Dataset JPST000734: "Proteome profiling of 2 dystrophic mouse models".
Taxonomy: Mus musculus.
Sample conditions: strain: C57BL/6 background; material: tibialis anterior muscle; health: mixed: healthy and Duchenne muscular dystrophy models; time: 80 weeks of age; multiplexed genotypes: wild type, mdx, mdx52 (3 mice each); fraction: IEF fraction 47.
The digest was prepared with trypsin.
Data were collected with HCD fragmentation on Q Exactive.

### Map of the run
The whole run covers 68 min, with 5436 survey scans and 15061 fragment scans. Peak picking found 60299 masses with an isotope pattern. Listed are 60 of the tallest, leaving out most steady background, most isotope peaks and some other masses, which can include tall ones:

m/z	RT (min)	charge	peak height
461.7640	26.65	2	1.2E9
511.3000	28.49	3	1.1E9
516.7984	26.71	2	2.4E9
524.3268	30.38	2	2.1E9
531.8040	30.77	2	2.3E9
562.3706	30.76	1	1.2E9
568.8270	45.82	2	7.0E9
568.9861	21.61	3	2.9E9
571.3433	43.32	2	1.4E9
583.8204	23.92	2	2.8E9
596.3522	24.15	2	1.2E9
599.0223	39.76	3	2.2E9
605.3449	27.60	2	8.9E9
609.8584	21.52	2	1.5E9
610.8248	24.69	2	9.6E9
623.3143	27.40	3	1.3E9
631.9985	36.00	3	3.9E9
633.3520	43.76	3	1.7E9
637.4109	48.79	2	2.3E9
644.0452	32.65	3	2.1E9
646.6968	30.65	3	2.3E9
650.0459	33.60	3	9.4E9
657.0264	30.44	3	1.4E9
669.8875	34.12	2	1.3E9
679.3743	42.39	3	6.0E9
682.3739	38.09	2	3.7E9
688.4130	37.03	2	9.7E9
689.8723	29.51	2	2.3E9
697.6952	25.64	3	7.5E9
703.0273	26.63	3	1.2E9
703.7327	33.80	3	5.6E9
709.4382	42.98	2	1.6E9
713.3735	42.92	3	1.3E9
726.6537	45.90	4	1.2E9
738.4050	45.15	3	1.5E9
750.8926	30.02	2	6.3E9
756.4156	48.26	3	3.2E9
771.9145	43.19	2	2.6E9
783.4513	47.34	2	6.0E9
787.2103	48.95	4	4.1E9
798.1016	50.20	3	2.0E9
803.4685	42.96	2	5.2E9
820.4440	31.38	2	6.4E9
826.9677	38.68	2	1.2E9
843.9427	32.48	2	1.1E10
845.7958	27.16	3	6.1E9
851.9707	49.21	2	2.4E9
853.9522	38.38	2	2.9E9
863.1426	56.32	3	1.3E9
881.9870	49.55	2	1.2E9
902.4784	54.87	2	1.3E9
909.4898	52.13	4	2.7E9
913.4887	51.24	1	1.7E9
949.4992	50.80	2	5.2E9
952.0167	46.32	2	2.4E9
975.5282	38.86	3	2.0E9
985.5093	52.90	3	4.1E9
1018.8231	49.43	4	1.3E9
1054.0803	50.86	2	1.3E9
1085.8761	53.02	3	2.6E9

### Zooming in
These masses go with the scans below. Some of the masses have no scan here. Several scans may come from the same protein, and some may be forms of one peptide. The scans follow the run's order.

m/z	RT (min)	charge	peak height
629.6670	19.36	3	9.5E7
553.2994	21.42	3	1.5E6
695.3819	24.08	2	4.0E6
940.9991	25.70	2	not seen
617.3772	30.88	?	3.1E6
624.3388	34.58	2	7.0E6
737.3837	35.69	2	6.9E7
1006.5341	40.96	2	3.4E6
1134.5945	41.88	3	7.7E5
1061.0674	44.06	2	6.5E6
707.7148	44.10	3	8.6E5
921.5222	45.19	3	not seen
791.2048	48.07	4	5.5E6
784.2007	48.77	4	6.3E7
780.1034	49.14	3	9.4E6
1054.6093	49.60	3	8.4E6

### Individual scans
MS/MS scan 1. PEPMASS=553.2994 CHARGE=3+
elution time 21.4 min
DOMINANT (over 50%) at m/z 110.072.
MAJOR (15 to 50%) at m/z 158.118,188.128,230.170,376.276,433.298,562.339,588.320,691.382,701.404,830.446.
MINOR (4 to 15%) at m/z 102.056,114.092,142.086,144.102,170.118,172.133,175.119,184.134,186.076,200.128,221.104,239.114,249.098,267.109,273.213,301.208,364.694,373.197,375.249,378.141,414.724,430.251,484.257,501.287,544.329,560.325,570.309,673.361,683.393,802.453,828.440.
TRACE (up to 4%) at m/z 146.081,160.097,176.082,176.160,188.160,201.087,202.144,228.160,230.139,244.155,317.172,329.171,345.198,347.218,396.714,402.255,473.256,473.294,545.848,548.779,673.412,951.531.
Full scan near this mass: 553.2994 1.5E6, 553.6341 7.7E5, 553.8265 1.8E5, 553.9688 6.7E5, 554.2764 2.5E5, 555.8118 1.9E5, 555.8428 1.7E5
Annotated peaks: 376.276: y1 | 433.298: y2 | 562.339: y3 | 691.382: y4 | 828.440: y5 | 414.724: y5++ | 301.208: b1 | 430.251: b2 | 501.287: b3 | 588.320: b4 | 701.404: b5 | 830.446: b6 | 484.257: b7++ | 548.779: b8++ | 544.329: y3-H2O | 570.309: b4-H2O | 683.393: b5-H2O | 273.213: a1 | 402.255: a2 | 473.294: a3 | 560.325: a4 | 673.412: a5 | 802.453: a6 | 201.087: int(EA) | 239.114: int(EH-CO) | 249.098: int(EH-H2O) | 267.109: int(EH) | 102.056: E immonium | 110.072: H immonium | 230.170: cleaved tag
Best candidate: [+229.1629]-AEASLEHEEGK[+229.1629] (99%)
Protein: Myosin-4 (Myh4, Q5SX39) (or a close relative)

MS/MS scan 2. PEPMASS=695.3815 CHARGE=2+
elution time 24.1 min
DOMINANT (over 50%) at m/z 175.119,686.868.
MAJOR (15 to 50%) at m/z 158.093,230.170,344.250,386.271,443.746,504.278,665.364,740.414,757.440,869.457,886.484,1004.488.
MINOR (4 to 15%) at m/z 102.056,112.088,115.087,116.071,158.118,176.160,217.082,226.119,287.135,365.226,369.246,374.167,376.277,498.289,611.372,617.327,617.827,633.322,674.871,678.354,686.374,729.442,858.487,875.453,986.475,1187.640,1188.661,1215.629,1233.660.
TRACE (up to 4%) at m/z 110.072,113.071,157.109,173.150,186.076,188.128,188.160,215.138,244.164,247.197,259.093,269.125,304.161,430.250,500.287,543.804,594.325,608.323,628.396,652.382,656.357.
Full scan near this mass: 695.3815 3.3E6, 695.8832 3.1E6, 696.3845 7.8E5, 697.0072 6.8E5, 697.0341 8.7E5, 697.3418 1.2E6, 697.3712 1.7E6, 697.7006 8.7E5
Annotated peaks: 175.119: y1 | 304.161: y2 | 504.278: y4 | 633.322: y5 | 875.453: y7 | 1004.488: y8 | 386.271: b1 | 628.396: b3 | 757.440: b4 | 886.484: b5 | 443.746: b5++ | 500.287: b6++ | 543.804: b7++ | 1215.629: b8 | 608.323: b8++ | 157.109: y1-H2O | 158.093: y1-NH3 | 287.135: y2-NH3 | 374.167: y3-NH3 | 986.475: y8-H2O | 498.289: b2-NH3 | 611.372: b3-NH3 | 740.414: b4-NH3 | 869.457: b5-NH3 | 729.442: a4 | 858.487: a5 | 1187.640: a8 | 686.374: precursor-H2O++ | 686.868: precursor-NH3++ | 217.082: int(SE) | 259.093: int(EE) | 102.056: E immonium | 112.088: R-NH3 immonium | 230.170: cleaved tag
Best candidate: [+229.1629]-RELEELSER (50%) / [+229.1629]-RELEEISER (50%)
I/L variants: identical fragment masses.
Protein: Myosin-4 (Myh4, Q5SX39) (or a close relative)

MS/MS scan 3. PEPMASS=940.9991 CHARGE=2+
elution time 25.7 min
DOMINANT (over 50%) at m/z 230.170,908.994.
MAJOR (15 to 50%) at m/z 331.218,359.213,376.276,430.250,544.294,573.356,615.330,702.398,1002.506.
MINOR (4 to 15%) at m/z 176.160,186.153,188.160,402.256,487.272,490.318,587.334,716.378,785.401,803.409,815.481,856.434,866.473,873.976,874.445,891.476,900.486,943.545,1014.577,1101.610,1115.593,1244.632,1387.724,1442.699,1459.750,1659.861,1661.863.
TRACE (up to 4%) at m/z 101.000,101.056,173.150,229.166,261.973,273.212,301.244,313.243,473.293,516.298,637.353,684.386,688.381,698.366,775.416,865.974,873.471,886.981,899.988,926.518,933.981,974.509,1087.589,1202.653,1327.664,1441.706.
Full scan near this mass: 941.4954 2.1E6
Annotated peaks: 376.276: y1 | 490.318: y2 | 637.353: y3 | 359.213: b1 | 430.250: b2 | 487.272: b3 | 544.294: b4 | 615.330: b5 | 716.378: b6 | 803.409: b7 | 874.445: b8 | 1002.506: b9 | 1115.593: b10 | 1244.632: b11 | 473.293: y2-NH3 | 573.356: y3-CH4SO | 702.398: y4-CH4SO | 815.481: y5-CH4SO | 943.545: y6-CH4SO | 1014.577: y7-CH4SO | 1101.610: y8-CH4SO | 1202.653: y9-CH4SO | 698.366: b6-H2O | 785.401: b7-H2O | 856.434: b8-H2O | 1327.664: b12-CH4SO | 1441.706: b13-CH4SO | 331.218: a1 | 402.256: a2 | 516.298: a4 | 587.334: a5 | 688.381: a6 | 775.416: a7 | 974.509: a9 | 1087.589: a10 | 908.994: precursor-CH4SO++ | 230.170: cleaved tag
Best candidate: [+229.1629]-EAGGATSAQIEM[+15.9949]NK[+229.1629] (99%)
Protein: Myosin-4 (Myh4, Q5SX39) (or a close relative)

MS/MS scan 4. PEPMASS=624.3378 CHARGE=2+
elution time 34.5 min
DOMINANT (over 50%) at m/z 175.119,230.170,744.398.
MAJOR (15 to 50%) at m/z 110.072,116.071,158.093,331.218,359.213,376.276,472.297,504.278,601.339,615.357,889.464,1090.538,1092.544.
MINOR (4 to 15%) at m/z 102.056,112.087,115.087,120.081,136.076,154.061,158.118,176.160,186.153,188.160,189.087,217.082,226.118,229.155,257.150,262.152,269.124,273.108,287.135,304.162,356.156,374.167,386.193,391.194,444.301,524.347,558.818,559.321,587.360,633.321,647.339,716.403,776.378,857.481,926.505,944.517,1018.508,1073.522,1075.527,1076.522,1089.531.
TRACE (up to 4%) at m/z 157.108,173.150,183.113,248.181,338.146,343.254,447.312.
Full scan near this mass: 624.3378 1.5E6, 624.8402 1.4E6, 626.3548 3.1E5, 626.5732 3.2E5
Annotated peaks: 175.119: y1 | 304.162: y2 | 391.194: y3 | 504.278: y4 | 633.321: y5 | 776.378: y6 | 889.464: y7 | 359.213: b1 | 472.297: b2 | 615.357: b3 | 744.398: b4 | 857.481: b5 | 944.517: b6 | 157.108: y1-H2O | 158.093: y1-NH3 | 287.135: y2-NH3 | 374.167: y3-NH3 | 926.505: b6-H2O | 331.218: a1 | 444.301: a2 | 587.360: a3 | 716.403: a4 | 189.087: int(SE-CO) | 217.082: int(SE) | 229.155: int(LE[+14.0157]-CO) | 257.150: int(LE[+14.0157]) | 273.108: int(E[+14.0157]E) | 386.193: int(LE[+14.0157]E) | 102.056: E immonium | 112.087: R-NH3 immonium | 230.170: cleaved tag
Best candidate: [+229.1629]-ELE[+14.0157]EISER (30%) / [+229.1629]-ELE[+14.0157]ELSER (30%) / [+229.1629]-ELEE[+14.0157]ISER (25%)
Protein: Myosin-4 (Myh4, Q5SX39) (or a close relative)

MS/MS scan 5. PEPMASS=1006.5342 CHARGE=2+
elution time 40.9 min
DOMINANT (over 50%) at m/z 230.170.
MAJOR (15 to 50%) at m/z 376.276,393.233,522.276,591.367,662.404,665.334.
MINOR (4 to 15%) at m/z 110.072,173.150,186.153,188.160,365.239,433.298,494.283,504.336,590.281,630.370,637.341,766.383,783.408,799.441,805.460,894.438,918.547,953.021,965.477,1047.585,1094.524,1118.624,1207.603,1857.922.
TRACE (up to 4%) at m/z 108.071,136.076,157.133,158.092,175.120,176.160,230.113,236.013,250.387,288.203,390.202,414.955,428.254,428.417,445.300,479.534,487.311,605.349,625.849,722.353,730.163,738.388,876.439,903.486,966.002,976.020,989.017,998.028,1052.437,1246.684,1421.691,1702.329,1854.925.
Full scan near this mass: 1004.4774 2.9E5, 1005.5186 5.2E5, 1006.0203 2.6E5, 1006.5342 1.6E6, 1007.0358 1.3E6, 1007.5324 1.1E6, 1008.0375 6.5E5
Annotated peaks: 376.276: y1 | 504.336: y2 | 591.367: y3 | 662.404: y4 | 805.460: y5 | 918.547: y6 | 1047.585: y7 | 1118.624: y8 | 1246.684: y9 | 393.233: b1 | 522.276: b2 | 665.334: b3 | 766.383: b4 | 894.438: b5 | 965.477: b6 | 1094.524: b7 | 1207.603: b8 | 1421.691: b10 | 487.311: y2-NH3 | 876.439: b5-H2O | 365.239: a1 | 494.283: a2 | 637.341: a3 | 738.388: a4 | 998.028: precursor-NH3++ | 230.113: int(TQ) | 136.076: Y immonium | 230.170: cleaved tag
Best candidate: [+229.1629]-YEE[+14.0157]TQAELE[+14.0157]ASQK[+229.1629] (90%)
Protein: Myosin-4 (Myh4, Q5SX39)

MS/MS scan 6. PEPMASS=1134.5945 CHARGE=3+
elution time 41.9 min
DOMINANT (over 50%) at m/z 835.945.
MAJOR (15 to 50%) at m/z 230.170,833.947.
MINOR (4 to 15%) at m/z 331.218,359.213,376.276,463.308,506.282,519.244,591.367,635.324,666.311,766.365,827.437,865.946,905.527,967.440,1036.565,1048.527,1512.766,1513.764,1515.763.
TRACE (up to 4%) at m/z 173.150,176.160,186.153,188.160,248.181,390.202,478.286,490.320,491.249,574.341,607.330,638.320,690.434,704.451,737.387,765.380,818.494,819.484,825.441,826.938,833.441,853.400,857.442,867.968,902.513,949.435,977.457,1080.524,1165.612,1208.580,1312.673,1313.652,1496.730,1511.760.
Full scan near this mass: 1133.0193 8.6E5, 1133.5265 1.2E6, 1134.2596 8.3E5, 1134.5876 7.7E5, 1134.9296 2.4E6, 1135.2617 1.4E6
Annotated peaks: 376.276: y1 | 359.213: b1 | 506.282: b2 | 635.324: b3 | 766.365: b4 | 853.400: b5 | 967.440: b6 | 1080.524: b7 | 1208.580: b8 | 826.938: b10++ | 865.946: y13-H2O++ | 1512.766: y22-H2O++ | 949.435: b6-H2O | 331.218: a1 | 478.286: a2 | 607.330: a3 | 230.170: cleaved tag | 827.437: b10++ isotope
Best candidate: [+229.1629]-EFEMSNLQSK[+229.1629]IEDEQALGM[+15.9949]QLQ[+0.9840]K[+229.1629] via the M+1 peak (25%) / [+229.1629]-EFEMSNLQSK[+229.1629]IEDEQ[+0.9840]ALGM[+15.9949]QLQK[+229.1629] via the M+1 peak (25%) / [+229.1629]-EFEMSNLQSK[+229.1629]IEDEQALGM[+15.9949]Q[+0.9840]LQK[+229.1629] via the M+1 peak (20%) / [+229.1629]-EFEMSNLQSK[+229.1629]IEDEQALGM[+15.9949]QLQK[+229.1629] via the M+2 peak (20%)
Deamidation and a 13C precursor both add about 1 Da.
Protein: Myosin-4 (Myh4, Q5SX39) (or a close relative)

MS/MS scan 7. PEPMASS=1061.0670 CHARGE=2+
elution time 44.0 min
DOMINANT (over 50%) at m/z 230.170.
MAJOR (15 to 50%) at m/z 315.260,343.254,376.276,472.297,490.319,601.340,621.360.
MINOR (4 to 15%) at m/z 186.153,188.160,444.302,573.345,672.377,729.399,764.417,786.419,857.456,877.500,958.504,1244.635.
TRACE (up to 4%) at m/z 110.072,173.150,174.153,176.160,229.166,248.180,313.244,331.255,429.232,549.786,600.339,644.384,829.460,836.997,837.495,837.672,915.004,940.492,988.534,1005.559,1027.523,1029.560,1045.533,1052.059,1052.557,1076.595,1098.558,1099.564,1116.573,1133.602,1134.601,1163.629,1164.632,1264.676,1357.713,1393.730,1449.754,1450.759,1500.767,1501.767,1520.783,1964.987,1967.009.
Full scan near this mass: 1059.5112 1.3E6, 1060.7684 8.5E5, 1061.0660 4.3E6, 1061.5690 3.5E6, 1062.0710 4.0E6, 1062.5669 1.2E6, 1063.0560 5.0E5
Relative to scan 3, the neutral mass is about 240.14 Da heavier. Shared peaks include that scan's y1 and y2. Moved by the same mass: that scan's y3 to 877.500 (y5 here).
Annotated peaks: 376.276: y1 | 490.319: y2 | 621.360: y3 | 764.417: y4 | 877.500: y5 | 1005.559: y6 | 1076.595: y7 | 1163.629: y8 | 1264.676: y9 | 1449.754: y12 | 1520.783: y13 | 343.254: b1 | 472.297: b2 | 601.340: b3 | 672.377: b4 | 729.399: b5 | 786.419: b6 | 857.456: b7 | 958.504: b8 | 1045.533: b9 | 1116.573: b10 | 1244.635: b11 | 1357.713: b12 | 1500.767: b13 | 988.534: y6-NH3 | 940.492: b8-H2O | 1027.523: b9-H2O | 1098.558: b10-H2O | 315.260: a1 | 444.302: a2 | 573.345: a3 | 644.384: a4 | 829.460: a7 | 1052.059: precursor-H2O++ | 1052.557: precursor-NH3++ | 230.170: cleaved tag | 1099.564: b10-H2O isotope | 1164.632: y8 isotope | 1450.759: y12 isotope
Best candidate: [+229.1629]-LEEAGGATSAQIE[+14.0157]MNK[+229.1629] (90%)
Protein: Myosin-4 (Myh4, Q5SX39) (or a close relative)

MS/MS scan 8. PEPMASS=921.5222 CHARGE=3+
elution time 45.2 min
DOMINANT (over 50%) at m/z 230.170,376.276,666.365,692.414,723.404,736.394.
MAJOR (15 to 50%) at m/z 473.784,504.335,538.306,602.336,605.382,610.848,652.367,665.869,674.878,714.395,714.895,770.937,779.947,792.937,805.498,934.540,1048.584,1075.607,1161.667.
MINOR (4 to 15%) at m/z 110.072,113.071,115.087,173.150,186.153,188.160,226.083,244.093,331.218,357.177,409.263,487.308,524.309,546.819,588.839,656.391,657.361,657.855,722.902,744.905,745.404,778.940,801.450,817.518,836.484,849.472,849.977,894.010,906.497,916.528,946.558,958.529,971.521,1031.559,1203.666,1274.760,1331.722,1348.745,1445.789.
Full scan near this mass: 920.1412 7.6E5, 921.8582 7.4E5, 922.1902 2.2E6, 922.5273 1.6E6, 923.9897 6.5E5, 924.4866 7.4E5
Annotated peaks: 376.276: y1 | 504.335: y2 | 605.382: y3 | 692.414: y4 | 805.498: y5 | 934.540: y6 | 1048.584: y7 | 1161.667: y8 | 1274.760: y9 | 331.218: b1 | 817.518: b3 | 409.263: b3++ | 946.558: b4 | 473.784: b4++ | 1075.607: b5 | 538.306: b5++ | 1203.666: b6 | 602.336: b6++ | 744.905: b8++ | 801.450: b9++ | 487.308: y2-NH3 | 916.528: y6-H2O | 1031.559: y7-NH3 | 657.855: b7-H2O++ | 736.394: b8-NH3++ | 792.937: b9-NH3++ | 849.472: b10-NH3++ | 906.497: b11-NH3++ | 226.083: int(NE-H2O) | 244.093: int(NE) | 357.177: int(INE) | 230.170: cleaved tag | 745.404: b8++ isotope | 849.977: b10-NH3++ isotope
Best candidate: [+229.1629]-TK[+229.1629]EEEQQ[+0.9840]RLINELSTQK[+229.1629] (85%)
Protein: Myosin-4 (Myh4, Q5SX39)

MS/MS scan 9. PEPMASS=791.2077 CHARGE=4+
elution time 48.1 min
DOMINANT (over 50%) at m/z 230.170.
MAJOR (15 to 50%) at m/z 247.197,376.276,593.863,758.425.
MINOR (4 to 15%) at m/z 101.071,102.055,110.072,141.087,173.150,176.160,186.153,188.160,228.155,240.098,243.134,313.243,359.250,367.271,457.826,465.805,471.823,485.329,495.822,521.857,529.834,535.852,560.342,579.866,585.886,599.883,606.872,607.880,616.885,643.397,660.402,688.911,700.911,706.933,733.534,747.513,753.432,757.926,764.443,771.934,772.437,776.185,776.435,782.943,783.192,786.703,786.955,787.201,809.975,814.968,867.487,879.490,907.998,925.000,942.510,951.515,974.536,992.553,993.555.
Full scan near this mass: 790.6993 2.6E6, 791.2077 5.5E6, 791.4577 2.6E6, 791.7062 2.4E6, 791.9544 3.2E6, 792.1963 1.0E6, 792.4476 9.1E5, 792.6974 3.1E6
Annotated peaks: no assignments
Best candidate: unidentified

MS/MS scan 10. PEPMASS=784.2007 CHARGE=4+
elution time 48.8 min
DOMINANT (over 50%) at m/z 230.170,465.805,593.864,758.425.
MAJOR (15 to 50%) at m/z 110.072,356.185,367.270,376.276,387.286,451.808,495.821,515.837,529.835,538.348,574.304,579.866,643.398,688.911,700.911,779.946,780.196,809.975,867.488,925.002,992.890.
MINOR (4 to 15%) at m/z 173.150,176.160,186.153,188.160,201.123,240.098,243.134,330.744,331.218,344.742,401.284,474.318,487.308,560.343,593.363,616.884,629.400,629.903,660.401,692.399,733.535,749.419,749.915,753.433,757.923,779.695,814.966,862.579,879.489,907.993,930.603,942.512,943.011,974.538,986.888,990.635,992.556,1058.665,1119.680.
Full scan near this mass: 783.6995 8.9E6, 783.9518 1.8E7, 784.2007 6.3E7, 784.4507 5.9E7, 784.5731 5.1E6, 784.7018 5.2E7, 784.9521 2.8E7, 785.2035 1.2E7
Annotated peaks: 376.276: y1 | 733.535: y2 | 367.270: y2++ | 862.579: y3 | 990.635: y4 | 495.821: y4++ | 1119.680: y5 | 560.343: y5++ | 616.884: y6++ | 660.401: y7++ | 688.911: y8++ | 753.433: y9++ | 809.975: y10++ | 867.488: y11++ | 925.002: y12++ | 974.538: y13++ | 331.218: b1 | 344.742: b2++ | 401.284: b3++ | 930.603: b4 | 465.805: b4++ | 1058.665: b5 | 529.835: b5++ | 593.864: b6++ | 643.398: b7++ | 700.911: b8++ | 758.425: b9++ | 814.966: b10++ | 879.489: b11++ | 907.993: b12++ | 487.308: y4-NH3++ | 692.399: b8-NH3++ | 749.419: b9-H2O++ | 749.915: b9-NH3++ | 942.512: b13-H2O++ | 779.695: precursor-H2O++++ | 779.946: precursor-NH3++++ | 201.123: int(SL) | 243.134: int(LE) | 230.170: cleaved tag | 780.196: precursor-NH3++++ isotope | 943.011: b13-H2O++ isotope
Best candidate: [+229.1629]-TK[+229.1629]LEQQVDDLEGSLEQEK[+229.1629]K[+229.1629] (99%)
Protein: Myosin-4 (Myh4, Q5SX39) (or a close relative)

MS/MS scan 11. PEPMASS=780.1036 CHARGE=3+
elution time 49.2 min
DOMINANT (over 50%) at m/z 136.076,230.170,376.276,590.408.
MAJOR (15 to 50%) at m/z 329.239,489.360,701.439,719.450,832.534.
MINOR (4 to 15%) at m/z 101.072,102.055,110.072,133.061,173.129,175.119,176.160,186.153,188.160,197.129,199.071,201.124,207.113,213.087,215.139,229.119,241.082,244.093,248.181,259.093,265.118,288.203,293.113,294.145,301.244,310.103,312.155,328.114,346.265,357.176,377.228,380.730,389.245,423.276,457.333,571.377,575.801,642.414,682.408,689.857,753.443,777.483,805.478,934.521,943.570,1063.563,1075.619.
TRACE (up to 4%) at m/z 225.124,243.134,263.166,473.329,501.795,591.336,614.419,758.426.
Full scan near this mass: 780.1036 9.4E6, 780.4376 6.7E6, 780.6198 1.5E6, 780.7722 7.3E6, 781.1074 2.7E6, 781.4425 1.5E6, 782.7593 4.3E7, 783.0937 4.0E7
Annotated peaks: 376.276: y1 | 489.360: y2 | 590.408: y3 | 719.450: y4 | 832.534: y5 | 1075.619: y7 | 457.333: b2 | 571.377: b3 | 642.414: b4 | 805.478: b5 | 934.521: b6 | 1063.563: b7 | 575.801: b8++ | 689.857: b10++ | 701.439: y4-H2O | 943.570: y6-NH3 | 614.419: a4 | 777.483: a5 | 173.129: int(SL-CO) | 197.129: int(TL-H2O) | 201.124: int(SL) | 215.139: int(TL) | 225.124: int(LE-H2O) | 229.119: int(LD) | 241.082: int(EE-H2O) | 243.134: int(LE) | 244.093: int(DQ) | 259.093: int(EE) | 265.118: int(YE-CO) | 293.113: int(YE) | 357.176: int(LDQ) | 101.072: Q immonium | 102.055: E immonium | 136.076: Y immonium | 230.170: cleaved tag
Best candidate: VK[+229.1629]NAYEESLDQLETLK[+229.1629] (99%)
Protein: Myosin-4 (Myh4, Q5SX39)

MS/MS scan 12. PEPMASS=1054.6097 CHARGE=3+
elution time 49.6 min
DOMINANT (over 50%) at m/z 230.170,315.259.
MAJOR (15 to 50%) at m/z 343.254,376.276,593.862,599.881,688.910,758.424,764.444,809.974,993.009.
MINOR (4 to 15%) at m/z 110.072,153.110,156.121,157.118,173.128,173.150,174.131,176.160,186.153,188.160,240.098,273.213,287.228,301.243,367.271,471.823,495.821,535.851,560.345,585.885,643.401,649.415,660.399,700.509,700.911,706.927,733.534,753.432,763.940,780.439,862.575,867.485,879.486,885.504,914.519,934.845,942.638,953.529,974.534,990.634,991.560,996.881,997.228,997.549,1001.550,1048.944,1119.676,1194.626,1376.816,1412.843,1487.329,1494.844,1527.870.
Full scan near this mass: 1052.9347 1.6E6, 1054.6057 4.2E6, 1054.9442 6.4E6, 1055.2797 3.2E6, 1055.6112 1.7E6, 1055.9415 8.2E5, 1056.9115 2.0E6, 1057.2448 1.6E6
Annotated peaks: no assignments
Best candidate: not identified

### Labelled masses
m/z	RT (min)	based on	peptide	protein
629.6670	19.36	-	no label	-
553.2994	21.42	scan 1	[+229.1629]-AEASLEHEEGK[+229.1629]	Myh4 (or a close relative)
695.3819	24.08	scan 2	[+229.1629]-RELEELSER (I or L uncertain)	Myh4 (or a close relative)
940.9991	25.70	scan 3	[+229.1629]-EAGGATSAQIEM[+15.9949]NK[+229.1629]	Myh4 (or a close relative)
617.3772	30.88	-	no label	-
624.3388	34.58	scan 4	[+229.1629]-ELE[+14.0157]EISER (site uncertain)	Myh4 (or a close relative)
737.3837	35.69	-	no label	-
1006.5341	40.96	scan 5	[+229.1629]-YEE[+14.0157]TQAELE[+14.0157]ASQK[+229.1629]	Myh4
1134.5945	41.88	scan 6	[+229.1629]-EFEMSNLQSK[+229.1629]IEDEQALGM[+15.9949]QLQ[+0.9840]K[+229.1629] via the M+1 peak (uncertain)	Myh4 (or a close relative)
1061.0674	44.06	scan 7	[+229.1629]-LEEAGGATSAQIE[+14.0157]MNK[+229.1629]	Myh4 (or a close relative)
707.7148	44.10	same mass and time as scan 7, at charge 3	[+229.1629]-LEEAGGATSAQIE[+14.0157]MNK[+229.1629]	Myh4 (or a close relative)
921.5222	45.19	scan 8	[+229.1629]-TK[+229.1629]EEEQQ[+0.9840]RLINELSTQK[+229.1629]	Myh4
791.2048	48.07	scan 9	no label	-
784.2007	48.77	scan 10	[+229.1629]-TK[+229.1629]LEQQVDDLEGSLEQEK[+229.1629]K[+229.1629]	Myh4 (or a close relative)
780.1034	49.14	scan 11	VK[+229.1629]NAYEESLDQLETLK[+229.1629]	Myh4
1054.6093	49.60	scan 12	no label	-

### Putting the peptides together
- Scans 1, 2, 3, 4, 5, 6, 7, 8, 10 and 11: 10 peptides of Myosin-4 (Myh4, Q5SX39). These scans cover residues 1029-1047, 1088-1110, 1145-1169, 1265-1281, 1464-1476, 1488-1503 and 1551-1561 of its 1939 residues. 7 of the peptides could also come from a close relative.